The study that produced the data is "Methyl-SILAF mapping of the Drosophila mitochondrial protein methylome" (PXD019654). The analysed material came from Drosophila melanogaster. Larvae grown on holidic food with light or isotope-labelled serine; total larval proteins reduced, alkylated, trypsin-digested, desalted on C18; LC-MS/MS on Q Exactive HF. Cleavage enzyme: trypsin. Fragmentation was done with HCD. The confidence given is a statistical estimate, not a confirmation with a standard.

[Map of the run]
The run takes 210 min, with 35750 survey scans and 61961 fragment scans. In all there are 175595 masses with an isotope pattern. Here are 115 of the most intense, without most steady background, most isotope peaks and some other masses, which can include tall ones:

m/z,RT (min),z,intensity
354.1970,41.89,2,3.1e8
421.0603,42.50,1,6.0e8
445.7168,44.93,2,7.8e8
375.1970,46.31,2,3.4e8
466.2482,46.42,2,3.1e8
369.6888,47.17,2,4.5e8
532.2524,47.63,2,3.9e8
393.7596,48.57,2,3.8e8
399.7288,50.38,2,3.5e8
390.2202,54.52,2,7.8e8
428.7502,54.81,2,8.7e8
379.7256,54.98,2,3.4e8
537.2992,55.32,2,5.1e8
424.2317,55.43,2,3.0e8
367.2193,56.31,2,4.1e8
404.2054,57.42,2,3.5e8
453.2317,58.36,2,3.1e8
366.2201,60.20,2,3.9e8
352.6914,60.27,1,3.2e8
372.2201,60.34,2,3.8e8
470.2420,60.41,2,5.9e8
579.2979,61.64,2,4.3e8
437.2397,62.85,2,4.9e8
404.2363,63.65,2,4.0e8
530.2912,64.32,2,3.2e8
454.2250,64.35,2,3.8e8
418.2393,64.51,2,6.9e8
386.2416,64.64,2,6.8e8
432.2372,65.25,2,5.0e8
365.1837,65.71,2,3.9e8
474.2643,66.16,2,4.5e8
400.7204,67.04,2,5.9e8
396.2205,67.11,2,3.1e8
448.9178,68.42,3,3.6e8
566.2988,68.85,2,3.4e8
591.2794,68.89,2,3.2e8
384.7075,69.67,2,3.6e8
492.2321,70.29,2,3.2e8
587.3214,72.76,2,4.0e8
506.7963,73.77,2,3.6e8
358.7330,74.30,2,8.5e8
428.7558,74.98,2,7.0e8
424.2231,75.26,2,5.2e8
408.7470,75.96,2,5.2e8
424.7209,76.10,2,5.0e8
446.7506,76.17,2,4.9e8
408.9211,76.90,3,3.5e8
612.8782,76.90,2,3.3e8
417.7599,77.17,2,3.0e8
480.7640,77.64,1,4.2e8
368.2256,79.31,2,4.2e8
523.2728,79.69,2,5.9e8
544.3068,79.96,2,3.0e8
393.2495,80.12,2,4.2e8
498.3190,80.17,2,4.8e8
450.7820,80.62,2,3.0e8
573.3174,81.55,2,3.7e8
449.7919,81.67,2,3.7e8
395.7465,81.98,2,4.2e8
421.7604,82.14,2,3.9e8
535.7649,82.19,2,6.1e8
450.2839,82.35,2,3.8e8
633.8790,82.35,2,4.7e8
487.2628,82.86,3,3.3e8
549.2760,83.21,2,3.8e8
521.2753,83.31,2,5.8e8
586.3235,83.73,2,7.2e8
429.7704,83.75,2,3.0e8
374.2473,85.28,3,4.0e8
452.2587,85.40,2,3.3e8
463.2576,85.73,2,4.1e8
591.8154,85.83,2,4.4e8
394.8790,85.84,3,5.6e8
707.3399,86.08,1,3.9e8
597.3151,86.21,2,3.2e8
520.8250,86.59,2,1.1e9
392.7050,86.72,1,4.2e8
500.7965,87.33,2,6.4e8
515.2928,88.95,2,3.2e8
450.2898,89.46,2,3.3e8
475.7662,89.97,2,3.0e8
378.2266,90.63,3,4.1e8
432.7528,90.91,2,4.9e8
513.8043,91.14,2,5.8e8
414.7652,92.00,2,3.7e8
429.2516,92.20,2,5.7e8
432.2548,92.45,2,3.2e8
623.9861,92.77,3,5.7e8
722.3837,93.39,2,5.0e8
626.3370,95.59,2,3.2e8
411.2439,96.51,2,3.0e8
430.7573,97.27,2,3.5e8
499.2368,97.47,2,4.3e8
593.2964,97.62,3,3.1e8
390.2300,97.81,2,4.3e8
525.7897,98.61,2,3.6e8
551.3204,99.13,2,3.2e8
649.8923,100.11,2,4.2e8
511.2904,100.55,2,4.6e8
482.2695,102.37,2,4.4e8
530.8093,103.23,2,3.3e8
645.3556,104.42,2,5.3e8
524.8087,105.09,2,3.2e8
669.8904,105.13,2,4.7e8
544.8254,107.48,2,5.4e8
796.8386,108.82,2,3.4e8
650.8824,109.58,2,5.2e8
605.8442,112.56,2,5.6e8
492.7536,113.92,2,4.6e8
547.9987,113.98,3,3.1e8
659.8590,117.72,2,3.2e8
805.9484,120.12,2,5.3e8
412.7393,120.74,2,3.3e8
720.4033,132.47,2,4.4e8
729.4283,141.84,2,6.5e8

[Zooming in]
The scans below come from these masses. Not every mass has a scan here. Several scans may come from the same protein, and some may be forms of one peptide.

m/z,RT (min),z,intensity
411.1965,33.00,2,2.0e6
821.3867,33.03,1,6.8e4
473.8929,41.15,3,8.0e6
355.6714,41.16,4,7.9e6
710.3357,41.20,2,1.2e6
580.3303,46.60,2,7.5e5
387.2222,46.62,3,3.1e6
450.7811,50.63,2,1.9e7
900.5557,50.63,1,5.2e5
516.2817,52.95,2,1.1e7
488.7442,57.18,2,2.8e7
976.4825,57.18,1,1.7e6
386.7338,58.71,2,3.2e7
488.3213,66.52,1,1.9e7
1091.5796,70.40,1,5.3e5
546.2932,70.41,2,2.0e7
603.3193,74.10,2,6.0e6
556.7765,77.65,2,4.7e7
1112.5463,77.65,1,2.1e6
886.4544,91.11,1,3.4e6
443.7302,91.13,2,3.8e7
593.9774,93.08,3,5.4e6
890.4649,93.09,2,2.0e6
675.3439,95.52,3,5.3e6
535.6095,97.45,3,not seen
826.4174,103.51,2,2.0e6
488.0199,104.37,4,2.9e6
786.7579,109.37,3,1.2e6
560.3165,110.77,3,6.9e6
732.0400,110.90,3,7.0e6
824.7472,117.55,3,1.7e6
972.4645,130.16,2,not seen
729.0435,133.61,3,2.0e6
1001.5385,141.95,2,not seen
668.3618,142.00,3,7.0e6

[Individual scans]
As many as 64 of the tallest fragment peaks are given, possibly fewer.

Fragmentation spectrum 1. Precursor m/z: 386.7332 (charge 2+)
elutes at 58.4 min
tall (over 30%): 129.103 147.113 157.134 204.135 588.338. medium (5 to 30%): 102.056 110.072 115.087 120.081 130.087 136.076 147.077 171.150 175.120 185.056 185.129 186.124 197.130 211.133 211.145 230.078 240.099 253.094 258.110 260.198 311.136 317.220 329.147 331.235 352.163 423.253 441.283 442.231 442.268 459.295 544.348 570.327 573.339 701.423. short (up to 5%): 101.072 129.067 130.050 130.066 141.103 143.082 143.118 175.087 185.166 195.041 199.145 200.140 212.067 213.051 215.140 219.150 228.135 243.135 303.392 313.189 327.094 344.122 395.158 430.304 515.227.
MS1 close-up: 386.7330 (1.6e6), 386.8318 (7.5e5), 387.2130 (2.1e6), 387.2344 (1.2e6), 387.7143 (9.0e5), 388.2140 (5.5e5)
Ions assigned:
147.113  y1 +K
260.198  y2 +L
331.235  y3 +A
459.295  y4 +Q
588.338  y5 +E
701.423  y6 +L
185.129  b2 +AL
442.231  b4 +EQ
129.103  y1-H2O
130.087  y1-NH3
441.283  y4-H2O
442.268  y4-NH3
570.327  y5-H2O
157.134  a2
215.140  int. LE-CO
240.099  int. EQ-H2O
243.135  int. LE
258.110  int. EQ
311.136  int. EQA-H2O
313.189  int. QAL
329.147  int. EQA
101.072  imm. Q
102.056  imm. E
Assignment: ALEQALK (0.99)
Protein: Multifunctional fusion protein (P5CDh1, Q8T3P0)
Further peaks fit a co-eluting peptide: DNNLLGK [z=2] - y2 204.135, b2 230.078, y3 317.220, b3 344.122, y4 430.304, y5 544.348

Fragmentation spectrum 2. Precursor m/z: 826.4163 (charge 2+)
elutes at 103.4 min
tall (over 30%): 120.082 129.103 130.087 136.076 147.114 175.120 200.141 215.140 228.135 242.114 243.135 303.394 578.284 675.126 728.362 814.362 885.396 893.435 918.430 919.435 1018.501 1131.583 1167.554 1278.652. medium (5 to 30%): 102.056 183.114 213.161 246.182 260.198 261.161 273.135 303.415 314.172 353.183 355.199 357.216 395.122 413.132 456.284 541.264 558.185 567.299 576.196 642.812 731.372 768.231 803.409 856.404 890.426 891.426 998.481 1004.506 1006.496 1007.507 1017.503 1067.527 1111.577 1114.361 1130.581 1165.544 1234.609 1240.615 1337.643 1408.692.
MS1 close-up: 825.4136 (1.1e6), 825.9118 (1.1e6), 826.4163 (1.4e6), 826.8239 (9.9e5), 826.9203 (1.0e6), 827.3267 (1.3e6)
Ions assigned:
147.114  y1 +K
814.362  y8
885.396  y9 +A
998.481  y10 +L
1111.577  y11 +I
1240.615  y12 +E
541.264  b5
129.103  y1-H2O
130.087  y1-NH3
102.056  imm. E
136.076  imm. Y
Assignment: SPNLEILAGGTYSDSK (0.90)
Protein: Multifunctional fusion protein (P5CDh1, Q8T3P0)
Further peaks fit a co-eluting peptide: GTTIFLVDSQQEGVR [z=2] - y1 175.120, y7 803.409, y8 918.430, y9 1017.503, y10 1130.581

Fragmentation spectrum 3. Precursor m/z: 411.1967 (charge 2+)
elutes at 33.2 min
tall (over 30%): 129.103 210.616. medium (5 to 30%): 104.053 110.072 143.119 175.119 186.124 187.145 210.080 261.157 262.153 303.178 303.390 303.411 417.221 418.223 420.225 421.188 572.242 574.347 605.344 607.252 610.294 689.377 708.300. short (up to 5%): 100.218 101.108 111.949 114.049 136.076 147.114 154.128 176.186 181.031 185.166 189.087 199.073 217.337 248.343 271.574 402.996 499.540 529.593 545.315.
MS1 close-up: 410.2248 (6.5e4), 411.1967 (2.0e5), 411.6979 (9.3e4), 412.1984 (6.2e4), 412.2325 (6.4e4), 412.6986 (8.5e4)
Ions assigned:
147.114  y1 +K
261.157  y3 +GG
421.188  y4 +C(cam)
607.252  y6 +GE
708.300  y7 +T
129.103  y1-H2O
186.124  y2-H2O
187.145  a2
101.108  imm. K
Assignment: LTGEC(cam)GGK (0.90)
Protein: Multifunctional fusion protein (P5CDh1, Q8T3P0)

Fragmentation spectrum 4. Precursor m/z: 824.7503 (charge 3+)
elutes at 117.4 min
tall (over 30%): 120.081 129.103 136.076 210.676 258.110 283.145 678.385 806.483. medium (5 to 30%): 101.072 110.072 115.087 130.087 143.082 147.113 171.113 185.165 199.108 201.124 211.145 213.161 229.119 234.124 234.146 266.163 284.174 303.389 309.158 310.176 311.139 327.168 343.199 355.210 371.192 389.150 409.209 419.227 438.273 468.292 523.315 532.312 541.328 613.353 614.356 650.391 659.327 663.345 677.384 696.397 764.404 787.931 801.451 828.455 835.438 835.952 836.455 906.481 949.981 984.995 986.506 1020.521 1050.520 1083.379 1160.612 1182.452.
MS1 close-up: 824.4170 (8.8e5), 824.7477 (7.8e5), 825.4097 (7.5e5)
Ions assigned:
147.113  y1 +K
234.146  y2 +S
419.227  y4 +GQ
532.312  y5 +L
764.404  y7 +TM
835.438  y8 +A
906.481  y9 +A
1020.521  y10 +N
984.995  y18++
1050.520  y19++ +M
143.082  b2 +AA
258.110  b3 +D
371.192  b4 +L
129.103  y1-H2O
130.087  y1-NH3
115.087  a2
343.199  a4
101.072  imm. Q
136.076  imm. Y
Assignment: AADLMATTYRQDLNAATMLGQSK at M+2 (0.99)
Protein: Multifunctional fusion protein (P5CDh1, Q8T3P0)

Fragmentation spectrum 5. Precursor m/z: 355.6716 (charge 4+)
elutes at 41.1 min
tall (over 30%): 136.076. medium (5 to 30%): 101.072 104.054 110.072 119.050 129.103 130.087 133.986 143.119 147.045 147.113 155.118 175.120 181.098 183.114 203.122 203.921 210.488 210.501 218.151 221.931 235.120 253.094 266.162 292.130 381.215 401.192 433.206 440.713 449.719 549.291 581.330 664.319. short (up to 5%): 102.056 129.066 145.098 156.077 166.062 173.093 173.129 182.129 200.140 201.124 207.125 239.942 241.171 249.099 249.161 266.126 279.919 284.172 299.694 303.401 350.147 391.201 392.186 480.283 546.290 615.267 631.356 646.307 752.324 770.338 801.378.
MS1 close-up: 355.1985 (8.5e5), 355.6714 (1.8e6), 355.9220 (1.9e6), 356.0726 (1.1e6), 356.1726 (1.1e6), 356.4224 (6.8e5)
Ions assigned:
147.113  y1 +K
284.172  y2 +H
549.291  y4 +HQ
664.319  y5 +D
801.378  y6 +H
401.192  y6++
449.719  y7++ +P
292.130  b2 +YQ
391.201  b3 +V
129.103  y1-H2O
130.087  y1-NH3
266.162  y2-H2O
646.307  y5-H2O
392.186  y6-H2O++
440.713  y7-H2O++
207.125  int. PH-CO
235.120  int. PH
253.094  int. HD
266.126  int. HQ
350.147  int. PHD
615.267  int. PHDHQ
752.324  int. PHDHQH
101.072  imm. Q
104.054  imm. M
110.072  imm. H
136.076  imm. Y
Assignment: YQVMPHDHQHK (0.99)
Protein: Multifunctional fusion protein (P5CDh1, Q8T3P0)

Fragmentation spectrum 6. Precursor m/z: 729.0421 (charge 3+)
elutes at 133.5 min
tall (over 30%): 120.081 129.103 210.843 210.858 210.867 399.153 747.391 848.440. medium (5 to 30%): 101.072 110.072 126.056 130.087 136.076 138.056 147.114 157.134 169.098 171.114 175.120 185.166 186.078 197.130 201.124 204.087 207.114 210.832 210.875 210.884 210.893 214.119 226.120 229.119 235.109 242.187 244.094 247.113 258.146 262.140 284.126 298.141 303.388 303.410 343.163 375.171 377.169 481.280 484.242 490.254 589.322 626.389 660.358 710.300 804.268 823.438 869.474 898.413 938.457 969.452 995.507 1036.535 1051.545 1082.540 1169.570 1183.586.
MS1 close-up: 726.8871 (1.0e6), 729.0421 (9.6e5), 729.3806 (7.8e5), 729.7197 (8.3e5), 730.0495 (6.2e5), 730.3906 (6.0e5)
Ions assigned:
147.114  y1 +K
262.140  y2 +D
377.169  y3 +D
490.254  y4 +I
589.322  y5 +V
660.358  y6 +A
747.391  y7 +S
848.440  y8 +T
995.507  y9 +F
1082.540  y10 +S
1169.570  y11 +S
242.187  b2 +LK
626.389  b6
869.474  b8 +QD
129.103  y1-H2O
130.087  y1-NH3
258.146  int. SAV
343.163  int. DVQ
101.072  imm. Q
120.081  imm. F
Assignment: LKIGDVQDFSSFTSAVIDDK (0.99)
Protein: Multifunctional fusion protein (P5CDh1, Q8T3P0)

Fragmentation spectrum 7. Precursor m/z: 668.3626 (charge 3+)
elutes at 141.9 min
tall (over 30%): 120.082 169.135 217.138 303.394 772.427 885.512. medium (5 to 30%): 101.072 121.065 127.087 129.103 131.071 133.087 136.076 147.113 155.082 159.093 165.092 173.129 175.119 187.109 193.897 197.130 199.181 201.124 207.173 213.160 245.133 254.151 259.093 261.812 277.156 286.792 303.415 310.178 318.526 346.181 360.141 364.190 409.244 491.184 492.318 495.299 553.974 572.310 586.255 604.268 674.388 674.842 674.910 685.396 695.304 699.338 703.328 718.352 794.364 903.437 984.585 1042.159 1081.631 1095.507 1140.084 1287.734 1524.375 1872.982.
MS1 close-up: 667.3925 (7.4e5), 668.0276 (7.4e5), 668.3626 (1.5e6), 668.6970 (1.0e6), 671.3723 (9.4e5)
Ions assigned:
147.113  y1 +K
310.178  y2 +Y
409.244  y3 +V
572.310  y4 +Y
685.396  y5 +I
772.427  y6 +S
885.512  y7 +L
984.585  y8 +V
1081.631  y9 +P
245.133  b2 +IM
346.181  b3 +T
604.268  b5 +EE
129.103  y1-H2O
586.255  b5-H2O
699.338  b6-H2O
903.437  b8-H2O
217.138  a2
254.151  int. GPV
360.141  int. TEE
364.190  int. SIY
491.184  int. MTEE
120.082  imm. F
136.076  imm. Y
Assignment: IMTEEIFGPVLSIYVYK at M+1 (0.99)
Protein: Multifunctional fusion protein (P5CDh1, Q8T3P0)

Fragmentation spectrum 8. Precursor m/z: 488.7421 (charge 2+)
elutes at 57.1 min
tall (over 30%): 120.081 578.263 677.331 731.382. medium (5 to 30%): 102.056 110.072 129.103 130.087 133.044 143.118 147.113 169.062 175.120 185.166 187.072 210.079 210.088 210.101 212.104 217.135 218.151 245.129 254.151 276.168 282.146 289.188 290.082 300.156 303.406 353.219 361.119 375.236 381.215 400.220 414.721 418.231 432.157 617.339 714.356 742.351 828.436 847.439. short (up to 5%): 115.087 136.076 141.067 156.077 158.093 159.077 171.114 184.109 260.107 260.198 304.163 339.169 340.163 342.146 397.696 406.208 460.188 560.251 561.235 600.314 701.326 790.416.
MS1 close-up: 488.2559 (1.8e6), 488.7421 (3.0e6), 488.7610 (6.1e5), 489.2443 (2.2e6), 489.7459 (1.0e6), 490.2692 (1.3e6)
Ions assigned:
147.113  y1 +K
218.151  y2 +A
289.188  y3 +A
418.231  y4 +E
578.263  y5 +C(cam)
677.331  y6 +V
339.169  y6++
790.416  y7 +L
847.439  y8 +G
187.072  b2 +EG
300.156  b3 +L
129.103  y1-H2O
130.087  y1-NH3
400.220  y4-H2O
560.251  y5-H2O
561.235  y5-NH3
169.062  b2-H2O
282.146  b3-H2O
381.215  b4-H2O
102.056  a1
159.077  a2
143.118  int. GL-CO
171.114  int. GL
260.107  int. VC(cam)
290.082  int. C(cam)E
361.119  int. C(cam)EA
432.157  int. C(cam)EAA
460.188  int. VC(cam)EA
133.044  imm. C(cam)
Assignment: EGLVC(cam)EAAK (0.99)
Protein: Multifunctional fusion protein (P5CDh1, Q8T3P0)
Further peaks fit a co-eluting peptide: FPNQNVTR [z=2] - y1 175.120, b2 245.129, y2 276.168, y3 375.236, y5 617.339, y6 731.382, y7 828.436

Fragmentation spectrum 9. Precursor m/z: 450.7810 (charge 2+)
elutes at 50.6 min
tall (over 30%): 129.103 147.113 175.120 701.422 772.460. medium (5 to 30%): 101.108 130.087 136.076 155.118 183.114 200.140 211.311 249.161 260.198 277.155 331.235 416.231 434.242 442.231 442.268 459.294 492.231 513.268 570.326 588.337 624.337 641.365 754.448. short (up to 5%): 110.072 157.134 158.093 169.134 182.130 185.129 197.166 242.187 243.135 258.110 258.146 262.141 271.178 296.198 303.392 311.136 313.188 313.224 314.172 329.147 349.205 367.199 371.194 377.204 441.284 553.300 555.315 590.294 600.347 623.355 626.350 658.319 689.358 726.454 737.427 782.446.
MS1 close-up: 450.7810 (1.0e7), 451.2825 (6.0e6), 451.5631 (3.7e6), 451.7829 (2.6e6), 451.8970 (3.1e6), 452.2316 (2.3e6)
Against scan 1, the neutral mass is about 128.10 Da heavier. Recurring here: scan 1's y1, y2, y3, y4, y5 and y6. Moved by the same mass: scan 1's b2 to 313.224 (b3 here), b4 to 570.326 (b5 here).
Ions assigned:
147.113  y1 +K
260.198  y2 +L
331.235  y3 +A
459.294  y4 +Q
588.337  y5 +E
701.422  y6 +L
772.460  y7 +A
200.140  b2 +KA
313.224  b3 +L
442.268  b4 +E
570.326  b5 +Q
641.365  b6 +A
754.448  b7 +L
129.103  y1-H2O
130.087  y1-NH3
242.187  y2-H2O
441.284  y4-H2O
182.130  b2-H2O
183.114  b2-NH3
296.198  b3-NH3
553.300  b5-NH3
277.155  b5-NH3++
623.355  b6-H2O
624.337  b6-NH3
737.427  b7-NH3
101.108  a1
726.454  a7
157.134  int. AL-CO
185.129  int. AL
243.135  int. LE
258.110  int. EQ
311.136  int. EQA-H2O
313.188  int. QAL
314.172  int. ALE
329.147  int. EQA
371.194  int. LEQ
442.231  int. ALEQ
Assignment: KALEQALK (0.99)
Protein: Multifunctional fusion protein (P5CDh1, Q8T3P0)

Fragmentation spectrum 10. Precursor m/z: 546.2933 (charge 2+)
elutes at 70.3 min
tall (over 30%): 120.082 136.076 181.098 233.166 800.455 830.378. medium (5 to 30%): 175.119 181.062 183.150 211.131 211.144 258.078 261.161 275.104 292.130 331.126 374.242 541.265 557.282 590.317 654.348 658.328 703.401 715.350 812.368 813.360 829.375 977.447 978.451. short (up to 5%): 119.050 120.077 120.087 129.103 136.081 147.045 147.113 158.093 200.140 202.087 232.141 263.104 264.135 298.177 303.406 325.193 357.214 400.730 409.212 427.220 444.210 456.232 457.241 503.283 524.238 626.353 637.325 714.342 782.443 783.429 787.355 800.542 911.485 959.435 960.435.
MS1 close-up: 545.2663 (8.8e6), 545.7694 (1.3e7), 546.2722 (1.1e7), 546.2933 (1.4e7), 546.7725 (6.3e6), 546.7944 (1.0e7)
Ions assigned:
147.113  y1 +K
374.242  y3 +NI
503.283  y4 +E
590.317  y5 +S
703.401  y6 +I
800.455  y7 +P
400.730  y7++
292.130  b2 +YQ
129.103  y1-H2O
357.214  y3-NH3
782.443  y7-H2O
783.429  y7-NH3
911.485  y8-NH3
275.104  b2-NH3
264.135  a2
298.177  int. PIS
331.126  int. SEN
427.220  int. PISE
444.210  int. ISEN
541.265  int. PISEN
654.348  int. PISENI
136.076  imm. Y
Assignment: YQPISENIK (0.99)
Protein: Multifunctional fusion protein (P5CDh1, Q8T3P0)

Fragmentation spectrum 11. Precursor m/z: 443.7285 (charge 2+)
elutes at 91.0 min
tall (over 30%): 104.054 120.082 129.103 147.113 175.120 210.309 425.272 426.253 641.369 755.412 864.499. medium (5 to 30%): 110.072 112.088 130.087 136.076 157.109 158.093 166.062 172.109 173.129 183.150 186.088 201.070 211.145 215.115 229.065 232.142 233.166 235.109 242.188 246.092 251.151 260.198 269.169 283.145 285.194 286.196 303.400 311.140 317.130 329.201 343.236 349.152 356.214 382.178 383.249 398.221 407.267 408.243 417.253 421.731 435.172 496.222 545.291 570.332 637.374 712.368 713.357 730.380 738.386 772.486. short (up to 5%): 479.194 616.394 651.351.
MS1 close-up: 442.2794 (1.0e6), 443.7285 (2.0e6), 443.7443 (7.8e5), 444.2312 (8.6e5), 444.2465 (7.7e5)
Ions assigned:
147.113  y1 +K
260.198  y2 +L
407.267  y3 +F
570.332  y4 +Y
641.369  y5 +A
755.412  y6 +N
246.092  b2 +MN
317.130  b3 +A
129.103  y1-H2O
130.087  y1-NH3
242.188  y2-H2O
738.386  y6-NH3
229.065  b2-NH3
349.152  int. NAY
382.178  int. AYF
496.222  int. NAYF
104.054  imm. M
120.082  imm. F
136.076  imm. Y
Assignment: MNAYFLK (0.99)
Protein: Multifunctional fusion protein (P5CDh1, Q8T3P0)
Further peaks fit a co-eluting peptide: IHFFPVK [z=2] - b2 251.151, y3 343.236, b3 398.221, b4 545.291, y5 637.374

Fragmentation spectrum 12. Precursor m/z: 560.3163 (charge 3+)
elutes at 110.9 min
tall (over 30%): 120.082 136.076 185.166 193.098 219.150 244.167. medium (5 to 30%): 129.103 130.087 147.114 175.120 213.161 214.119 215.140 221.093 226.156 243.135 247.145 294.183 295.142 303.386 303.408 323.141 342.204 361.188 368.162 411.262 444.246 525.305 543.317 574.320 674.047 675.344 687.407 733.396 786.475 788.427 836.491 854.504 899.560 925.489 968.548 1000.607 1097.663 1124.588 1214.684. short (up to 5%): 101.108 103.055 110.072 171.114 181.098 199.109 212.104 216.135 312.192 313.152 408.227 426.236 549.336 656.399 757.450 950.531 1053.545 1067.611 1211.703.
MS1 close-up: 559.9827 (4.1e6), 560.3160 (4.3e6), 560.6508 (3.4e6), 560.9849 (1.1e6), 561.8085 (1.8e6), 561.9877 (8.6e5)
Ions assigned:
147.114  y1 +K
244.167  y2 +P
574.320  y5 +SKD
687.407  y6 +L
786.475  y7 +V
899.560  y8 +I
1000.607  y9 +T
1097.663  y10 +P
549.336  y10++
1211.703  y11 +N
221.093  b2 +GY
368.162  b3 +F
129.103  y1-H2O
130.087  y1-NH3
226.156  y2-H2O
193.098  a2
171.114  int. PT-CO
181.098  int. PT-H2O
185.166  int. IV-CO
199.109  int. PT
212.104  int. NP
213.161  int. IV
214.119  int. VN
215.140  int. TI
216.135  int. SK
219.150  int. FV-CO
247.145  int. FV
294.183  int. PTI-H2O
295.142  int. NPT-H2O
312.192  int. PTI
313.152  int. NPT
361.188  int. FVN
411.262  int. PTIV
426.236  int. NPTI
444.246  int. LSKD
101.108  imm. K
120.082  imm. F
136.076  imm. Y
Assignment: GYFVNPTIVLSKDPK at M+1 (0.99)
Protein: Multifunctional fusion protein (P5CDh1, Q8T3P0)

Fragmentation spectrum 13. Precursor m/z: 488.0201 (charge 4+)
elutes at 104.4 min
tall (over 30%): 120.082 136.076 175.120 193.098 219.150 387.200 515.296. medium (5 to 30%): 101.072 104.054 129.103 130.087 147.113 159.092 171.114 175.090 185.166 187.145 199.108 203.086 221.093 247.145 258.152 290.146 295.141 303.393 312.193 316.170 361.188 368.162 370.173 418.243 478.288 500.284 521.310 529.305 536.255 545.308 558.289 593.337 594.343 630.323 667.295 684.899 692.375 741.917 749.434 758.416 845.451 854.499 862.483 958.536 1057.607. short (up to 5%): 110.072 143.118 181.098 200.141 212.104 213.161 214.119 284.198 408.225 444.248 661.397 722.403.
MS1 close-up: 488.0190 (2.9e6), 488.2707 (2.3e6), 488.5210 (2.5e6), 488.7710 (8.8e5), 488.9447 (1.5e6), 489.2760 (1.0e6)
Ions assigned:
175.120  y1 +R
290.146  y2 +D
418.243  y3 +K
515.296  y4 +P
258.152  y4++
630.323  y5 +D
758.416  y6 +K
845.451  y7 +S
958.536  y8 +L
1057.607  y9 +V
529.305  y9++
684.899  y12++ +PTI
741.917  y13++ +N
221.093  b2 +GY
368.162  b3 +F
193.098  a2
171.114  int. PT-CO
181.098  int. PT-H2O
185.166  int. IV-CO
199.108  int. PT
212.104  int. NP
213.161  int. IV
214.119  int. VN
219.150  int. FV-CO
247.145  int. FV
312.193  int. PTI
361.188  int. FVN
444.248  int. LSKD
120.082  imm. F
136.076  imm. Y
Assignment: GYFVNPTIVLSKDPKDR (0.99)
Protein: Multifunctional fusion protein (P5CDh1, Q8T3P0)

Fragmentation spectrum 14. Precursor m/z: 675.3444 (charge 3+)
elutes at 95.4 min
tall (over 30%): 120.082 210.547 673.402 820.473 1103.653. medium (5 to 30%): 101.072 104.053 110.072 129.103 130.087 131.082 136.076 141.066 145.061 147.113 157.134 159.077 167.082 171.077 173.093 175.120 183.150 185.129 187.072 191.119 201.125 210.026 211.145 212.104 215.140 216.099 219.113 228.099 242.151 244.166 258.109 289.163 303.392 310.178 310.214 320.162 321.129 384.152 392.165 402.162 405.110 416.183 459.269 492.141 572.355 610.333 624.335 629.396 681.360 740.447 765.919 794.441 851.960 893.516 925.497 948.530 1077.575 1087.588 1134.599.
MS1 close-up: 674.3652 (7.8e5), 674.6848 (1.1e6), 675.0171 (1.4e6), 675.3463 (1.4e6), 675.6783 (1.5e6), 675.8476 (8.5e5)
Ions assigned:
147.113  y1 +K
310.178  y2 +Y
624.335  y5 +GKE
681.360  y6 +G
794.441  y7 +I
893.516  y8 +V
1103.653  y10 +PI
159.077  b2 +GT
129.103  y1-H2O
130.087  y1-NH3
141.066  b2-H2O
212.104  b3-H2O
131.082  a2
310.214  int. PIV
405.110  int. C(cam)ED
492.141  int. SC(cam)ED
136.076  imm. Y
Assignment: GTASSC(cam)EDIPIVIGGKEYK (0.90)
Protein: Multifunctional fusion protein (P5CDh1, Q8T3P0)
Further peaks fit a co-eluting peptide: SGAGEQFTLGLNR [z=2] - b2 145.061, y1 175.120, b3 216.099, y2 289.163, b5 402.162, y4 459.269, y5 572.355, y6 673.402, y7 820.473, y8 948.530, y9 1077.575, y10 1134.599

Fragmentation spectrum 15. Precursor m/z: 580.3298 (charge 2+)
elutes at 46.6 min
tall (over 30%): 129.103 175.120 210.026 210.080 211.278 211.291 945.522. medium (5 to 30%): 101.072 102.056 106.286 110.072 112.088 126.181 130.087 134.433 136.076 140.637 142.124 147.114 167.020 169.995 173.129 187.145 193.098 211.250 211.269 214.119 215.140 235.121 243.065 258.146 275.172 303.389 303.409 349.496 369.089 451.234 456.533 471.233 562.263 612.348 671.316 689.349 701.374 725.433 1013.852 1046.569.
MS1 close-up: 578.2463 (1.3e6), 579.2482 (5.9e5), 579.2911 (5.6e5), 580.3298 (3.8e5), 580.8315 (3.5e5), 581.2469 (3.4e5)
Ions assigned:
147.114  y1 +K
612.348  y5
725.433  y6 +I
945.522  y8 +GY
1046.569  y9 +T
215.140  b2 +IT
129.103  y1-H2O
130.087  y1-NH3
187.145  a2
451.234  int. IEHA
102.056  imm. E
110.072  imm. H
136.076  imm. Y
Assignment: ITGYIEHAKK (0.99)
Protein: Multifunctional fusion protein (P5CDh1, Q8T3P0)

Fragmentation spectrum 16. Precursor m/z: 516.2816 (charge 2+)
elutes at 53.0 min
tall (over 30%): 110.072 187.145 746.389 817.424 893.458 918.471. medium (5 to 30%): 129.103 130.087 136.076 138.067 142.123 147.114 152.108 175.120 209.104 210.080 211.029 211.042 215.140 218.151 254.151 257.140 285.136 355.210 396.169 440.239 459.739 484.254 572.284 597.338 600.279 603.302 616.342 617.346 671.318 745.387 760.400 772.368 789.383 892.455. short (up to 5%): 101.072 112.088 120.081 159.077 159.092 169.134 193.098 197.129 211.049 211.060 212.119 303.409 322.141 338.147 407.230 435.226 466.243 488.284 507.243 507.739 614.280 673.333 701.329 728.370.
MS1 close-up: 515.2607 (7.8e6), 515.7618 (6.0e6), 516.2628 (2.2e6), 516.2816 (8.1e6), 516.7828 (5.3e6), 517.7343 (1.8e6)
Against scan 15, the neutral mass is about 128.10 Da lighter. Recurring here: scan 15's b2 and y1. Moved by the same mass: scan 15's y5 to 484.254 (y4 here), y6 to 597.338 (y5 here), y8 to 817.424 (y7 here), y9 to 918.471 (y8 here).
Ions assigned:
147.114  y1 +K
218.151  y2 +A
355.210  y3 +H
484.254  y4 +E
597.338  y5 +I
760.400  y6 +Y
817.424  y7 +G
918.471  y8 +T
459.739  y8++
215.140  b2 +IT
435.226  b4 +GY
129.103  y1-H2O
130.087  y1-NH3
466.243  y4-H2O
197.129  b2-H2O
254.151  b3-H2O
187.145  a2
407.230  a4
159.077  int. TG
209.104  int. HA
322.141  int. TGY
338.147  int. EHA
110.072  imm. H
136.076  imm. Y
Assignment: ITGYIEHAK (0.99)
Protein: Multifunctional fusion protein (P5CDh1, Q8T3P0)
Further peaks fit a co-eluting peptide: HFEQAIER [z=2] - y1 175.120, b2 285.136, y4 488.284, y5 616.342, y6 745.387, y7 892.455

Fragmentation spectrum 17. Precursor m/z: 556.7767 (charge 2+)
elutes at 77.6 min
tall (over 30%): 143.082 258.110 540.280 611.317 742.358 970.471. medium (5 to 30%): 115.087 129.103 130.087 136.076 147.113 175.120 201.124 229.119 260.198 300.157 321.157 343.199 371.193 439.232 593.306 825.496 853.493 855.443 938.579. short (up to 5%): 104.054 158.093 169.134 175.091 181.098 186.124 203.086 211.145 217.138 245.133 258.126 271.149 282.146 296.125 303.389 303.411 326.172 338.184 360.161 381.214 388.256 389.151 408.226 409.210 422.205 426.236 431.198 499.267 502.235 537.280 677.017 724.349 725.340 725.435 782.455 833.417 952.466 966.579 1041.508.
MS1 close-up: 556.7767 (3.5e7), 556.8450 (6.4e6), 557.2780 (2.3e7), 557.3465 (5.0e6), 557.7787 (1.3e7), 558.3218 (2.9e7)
Ions assigned:
175.120  y1 +R
338.184  y2 +Y
439.232  y3 +T
540.280  y4 +T
611.317  y5 +A
742.358  y6 +M
855.443  y7 +L
970.471  y8 +D
1041.508  y9 +A
143.082  b2 +AA
258.110  b3 +D
371.193  b4 +L
502.235  b5 +M
158.093  y1-NH3
321.157  y2-NH3
422.205  y3-NH3
593.306  y5-H2O
724.349  y6-H2O
952.466  y8-H2O
115.087  a2
343.199  a4
175.091  int. MA-CO
201.124  int. DL-CO
203.086  int. MA
217.138  int. LM-CO
229.119  int. DL
245.133  int. LM
300.157  int. ADL
360.161  int. DLM
431.198  int. ADLM
104.054  imm. M
136.076  imm. Y
Assignment: AADLMATTYR (0.99)
Protein: Multifunctional fusion protein (P5CDh1, Q8T3P0)
Further peaks fit a co-eluting peptide: VRDQIIGALK [z=2] - y1 147.113, y2 260.198, y4 388.256, b4 499.267, b6 725.435, b7 782.455, b8 853.493, b9 966.579

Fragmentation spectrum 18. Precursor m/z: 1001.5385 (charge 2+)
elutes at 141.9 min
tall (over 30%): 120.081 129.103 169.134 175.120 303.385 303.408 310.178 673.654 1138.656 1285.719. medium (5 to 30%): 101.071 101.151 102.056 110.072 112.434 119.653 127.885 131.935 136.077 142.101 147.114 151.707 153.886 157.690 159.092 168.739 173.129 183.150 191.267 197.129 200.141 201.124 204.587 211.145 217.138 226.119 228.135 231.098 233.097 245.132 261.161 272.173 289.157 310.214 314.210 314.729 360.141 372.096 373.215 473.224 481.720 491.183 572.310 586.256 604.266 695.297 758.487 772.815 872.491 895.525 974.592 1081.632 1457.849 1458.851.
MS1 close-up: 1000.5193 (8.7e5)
Ions assigned:
147.114  y1 +K
310.178  y2 +Y
572.310  y4 +YV
1081.632  y9
1138.656  y10 +G
1285.719  y11 +F
245.132  b2 +IM
604.266  b5 +TEE
129.103  y1-H2O
586.256  b5-H2O
217.138  a2
310.214  int. PVL
314.210  int. LSI
360.141  int. TEE
473.224  int. TEEI
491.183  int. MTEE
102.056  imm. E
120.081  imm. F
136.077  imm. Y
Assignment: IMTEEIFGPVLSIYVYK (0.99)
Protein: Multifunctional fusion protein (P5CDh1, Q8T3P0)

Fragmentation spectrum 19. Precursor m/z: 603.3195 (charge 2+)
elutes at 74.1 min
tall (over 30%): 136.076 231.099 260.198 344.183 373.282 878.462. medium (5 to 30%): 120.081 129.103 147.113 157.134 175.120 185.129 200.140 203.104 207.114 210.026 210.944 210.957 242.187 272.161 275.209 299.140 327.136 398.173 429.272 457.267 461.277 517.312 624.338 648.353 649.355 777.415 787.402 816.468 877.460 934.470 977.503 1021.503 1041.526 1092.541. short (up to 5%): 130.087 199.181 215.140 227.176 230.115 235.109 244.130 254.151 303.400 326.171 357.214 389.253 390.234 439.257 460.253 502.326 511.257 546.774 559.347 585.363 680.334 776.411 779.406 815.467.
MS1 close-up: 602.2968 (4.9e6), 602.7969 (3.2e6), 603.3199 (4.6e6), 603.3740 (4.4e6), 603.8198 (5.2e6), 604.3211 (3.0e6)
Ions assigned:
147.113  y1 +K
275.209  y2 +K
390.234  y3 +D
461.277  y4 +A
624.338  y5 +Y
787.402  y6 +Y
934.470  y7 +F
1021.503  y8 +S
511.257  y8++
1092.541  y9 +A
546.774  y9++
185.129  b2 +LA
272.161  b3 +S
129.103  y1-H2O
130.087  y1-NH3
254.151  b3-H2O
157.134  a2
398.173  int. SFY
120.081  imm. F
136.076  imm. Y
Assignment: LASFYYADKK (0.99)
Protein: Multifunctional fusion protein (P5CDh1, Q8T3P0)
Further peaks fit a co-eluting peptide: YYTQMQTIR [z=2] - y1 175.120, b2 327.136, y3 389.253, y4 517.312, y5 648.353, y6 776.411, y7 877.460

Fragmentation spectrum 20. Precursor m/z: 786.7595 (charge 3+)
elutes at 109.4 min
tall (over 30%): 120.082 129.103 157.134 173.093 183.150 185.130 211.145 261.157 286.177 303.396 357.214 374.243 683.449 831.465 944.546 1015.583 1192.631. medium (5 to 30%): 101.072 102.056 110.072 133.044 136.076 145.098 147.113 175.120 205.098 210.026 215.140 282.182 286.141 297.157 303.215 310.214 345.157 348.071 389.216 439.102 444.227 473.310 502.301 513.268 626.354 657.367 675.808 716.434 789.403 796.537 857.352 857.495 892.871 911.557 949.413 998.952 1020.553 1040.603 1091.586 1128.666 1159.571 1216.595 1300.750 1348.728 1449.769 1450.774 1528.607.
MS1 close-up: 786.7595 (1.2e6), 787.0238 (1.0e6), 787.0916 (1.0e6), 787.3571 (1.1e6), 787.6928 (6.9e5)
Ions assigned:
147.113  y1 +K
261.157  y3 +GG
374.243  y4 +I
473.310  y5 +V
683.449  y7 +PI
796.537  y8 +I
911.557  y9 +D
1040.603  y10 +E
185.130  b2 +AL
513.268  b5 +EQA
626.354  b6 +L
129.103  y1-H2O
357.214  y4-NH3
157.134  a2
286.177  a3
310.214  int. PIV
101.072  imm. Q
102.056  imm. E
133.044  imm. C(cam)
Assignment: ALEQALKGTASSC(cam)EDIPIVIGGK at M+1 (0.99)
Protein: Multifunctional fusion protein (P5CDh1, Q8T3P0)

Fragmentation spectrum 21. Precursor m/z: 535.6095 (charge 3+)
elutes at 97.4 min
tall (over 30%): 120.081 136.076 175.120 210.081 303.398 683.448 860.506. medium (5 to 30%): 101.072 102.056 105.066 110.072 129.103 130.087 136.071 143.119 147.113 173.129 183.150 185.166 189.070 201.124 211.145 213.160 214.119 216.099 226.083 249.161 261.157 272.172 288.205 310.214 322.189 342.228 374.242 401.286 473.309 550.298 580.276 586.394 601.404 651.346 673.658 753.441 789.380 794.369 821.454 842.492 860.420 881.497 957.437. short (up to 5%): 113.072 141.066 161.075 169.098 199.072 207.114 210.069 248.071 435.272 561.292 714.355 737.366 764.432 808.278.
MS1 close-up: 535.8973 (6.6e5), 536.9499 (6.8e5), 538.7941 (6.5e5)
Ions assigned:
147.113  y1 +K
261.157  y3 +GG
374.242  y4 +I
473.309  y5 +V
586.394  y6 +I
683.448  y7 +P
342.228  y7++
808.278  b8
129.103  y1-H2O
130.087  y1-NH3
141.066  b2-H2O
102.056  imm. E
Assignment: GTASSC(cam)EDIPIVIGGK at M+1 (0.90)
Protein: Multifunctional fusion protein (P5CDh1, Q8T3P0)

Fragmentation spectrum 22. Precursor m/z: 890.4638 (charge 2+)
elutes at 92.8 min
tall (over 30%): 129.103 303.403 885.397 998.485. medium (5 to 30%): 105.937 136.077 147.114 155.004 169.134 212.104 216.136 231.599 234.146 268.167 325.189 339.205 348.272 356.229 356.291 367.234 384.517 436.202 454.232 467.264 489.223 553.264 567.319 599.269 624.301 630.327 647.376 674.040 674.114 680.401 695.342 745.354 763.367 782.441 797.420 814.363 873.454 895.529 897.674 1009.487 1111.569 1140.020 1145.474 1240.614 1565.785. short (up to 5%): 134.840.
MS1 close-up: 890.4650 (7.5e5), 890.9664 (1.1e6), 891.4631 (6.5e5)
Relative to scan 2, the neutral mass is about 128.10 Da heavier. The peaks in common include scan 2's y1, y8, y9, y10, y11 and y12.
Ions assigned:
147.114  y1 +K
234.146  y2 +S
436.202  y4 +SD
599.269  y5 +Y
814.363  y8 +GGT
885.397  y9 +A
998.485  y10 +L
1111.569  y11 +I
1240.614  y12 +E
216.136  b2 +KS
782.441  b7
895.529  b8 +L
129.103  y1-H2O
325.189  int. PNL
454.232  int. PNLE
567.319  int. PNLEI
680.401  int. PNLEIL
136.077  imm. Y
Assignment: KSPNLEILAGGTYSDSK (0.99)
Protein: Multifunctional fusion protein (P5CDh1, Q8T3P0)

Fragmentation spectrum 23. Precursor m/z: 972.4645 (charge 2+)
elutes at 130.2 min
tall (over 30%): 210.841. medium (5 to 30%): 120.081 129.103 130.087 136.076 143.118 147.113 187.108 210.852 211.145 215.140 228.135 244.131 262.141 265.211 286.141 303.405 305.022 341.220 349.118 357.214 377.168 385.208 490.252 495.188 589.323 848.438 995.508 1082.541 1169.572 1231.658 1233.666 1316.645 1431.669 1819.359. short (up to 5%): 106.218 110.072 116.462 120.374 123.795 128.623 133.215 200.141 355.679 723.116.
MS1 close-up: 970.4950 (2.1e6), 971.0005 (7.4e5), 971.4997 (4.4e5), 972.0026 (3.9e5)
Against scan 6, this peptide measures about 241.19 Da lighter. Recurring here: scan 6's y2, y3, y4, y5, y8, y9, y10 and y11. Shifted by that mass: that scan's b6 to 385.208 (b4 here).
Ions assigned:
147.113  y1 +K
262.141  y2 +D
377.168  y3 +D
490.252  y4 +I
589.323  y5 +V
848.438  y8 +TSA
995.508  y9 +F
1082.541  y10 +S
1169.572  y11 +S
1316.645  y12 +F
1431.669  y13 +D
286.141  b3 +IGD
385.208  b4 +V
129.103  y1-H2O
130.087  y1-NH3
244.131  y2-H2O
143.118  a2
357.214  a4
120.081  imm. F
Assignment: IGDVQDFSSFTSAVIDDK (0.90)
Protein: Multifunctional fusion protein (P5CDh1, Q8T3P0)

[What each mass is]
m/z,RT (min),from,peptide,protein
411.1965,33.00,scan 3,LTGEC(cam)GGK,P5CDh1
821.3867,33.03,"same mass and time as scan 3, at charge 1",LTGEC(cam)GGK,P5CDh1
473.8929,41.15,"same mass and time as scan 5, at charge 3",YQVMPHDHQHK,P5CDh1
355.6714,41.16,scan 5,YQVMPHDHQHK,P5CDh1
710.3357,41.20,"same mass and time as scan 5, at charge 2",YQVMPHDHQHK,P5CDh1
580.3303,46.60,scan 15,ITGYIEHAKK,P5CDh1
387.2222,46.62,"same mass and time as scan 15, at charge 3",ITGYIEHAKK,P5CDh1
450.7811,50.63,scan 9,KALEQALK,P5CDh1
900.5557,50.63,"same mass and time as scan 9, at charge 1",KALEQALK,P5CDh1
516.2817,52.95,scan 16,ITGYIEHAK,P5CDh1
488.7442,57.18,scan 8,EGLVC(cam)EAAK,P5CDh1
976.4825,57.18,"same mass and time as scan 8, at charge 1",EGLVC(cam)EAAK,P5CDh1
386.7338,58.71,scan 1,ALEQALK,P5CDh1
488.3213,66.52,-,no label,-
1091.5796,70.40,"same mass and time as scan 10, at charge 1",YQPISENIK,P5CDh1
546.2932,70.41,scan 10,YQPISENIK,P5CDh1
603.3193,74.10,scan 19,LASFYYADKK,P5CDh1
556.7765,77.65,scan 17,AADLMATTYR,P5CDh1
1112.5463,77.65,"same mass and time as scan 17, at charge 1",AADLMATTYR,P5CDh1
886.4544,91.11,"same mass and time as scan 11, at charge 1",MNAYFLK,P5CDh1
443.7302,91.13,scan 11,MNAYFLK,P5CDh1
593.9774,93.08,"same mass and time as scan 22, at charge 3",KSPNLEILAGGTYSDSK,P5CDh1
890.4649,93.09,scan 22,KSPNLEILAGGTYSDSK,P5CDh1
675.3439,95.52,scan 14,GTASSC(cam)EDIPIVIGGKEYK,P5CDh1
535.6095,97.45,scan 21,GTASSC(cam)EDIPIVIGGK at M+1,P5CDh1
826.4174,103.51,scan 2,SPNLEILAGGTYSDSK,P5CDh1
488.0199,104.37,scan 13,GYFVNPTIVLSKDPKDR,P5CDh1
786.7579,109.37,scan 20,ALEQALKGTASSC(cam)EDIPIVIGGK at M+1,P5CDh1
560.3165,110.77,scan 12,GYFVNPTIVLSKDPK at M+1,P5CDh1
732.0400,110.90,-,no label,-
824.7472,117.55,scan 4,AADLMATTYRQDLNAATMLGQSK at M+2,P5CDh1
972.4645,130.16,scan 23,IGDVQDFSSFTSAVIDDK,P5CDh1
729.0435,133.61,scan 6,LKIGDVQDFSSFTSAVIDDK,P5CDh1
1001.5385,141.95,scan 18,IMTEEIFGPVLSIYVYK,P5CDh1
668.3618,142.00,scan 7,IMTEEIFGPVLSIYVYK at M+1,P5CDh1

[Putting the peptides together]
- Scans 1, 2, 3, 4, 5, 6, 7, 8, 9, 10, 11, 12, 13, 14, 15, 16, 17, 18, 19, 20, 21, 22 and 23: 22 peptides of Multifunctional fusion protein (P5CDh1, Q8T3P0). These scans cover residues 57-83, 89-109, 140-162, 181-187, 192-200, 322-329, 377-405 and 410-469 of its 574 residues.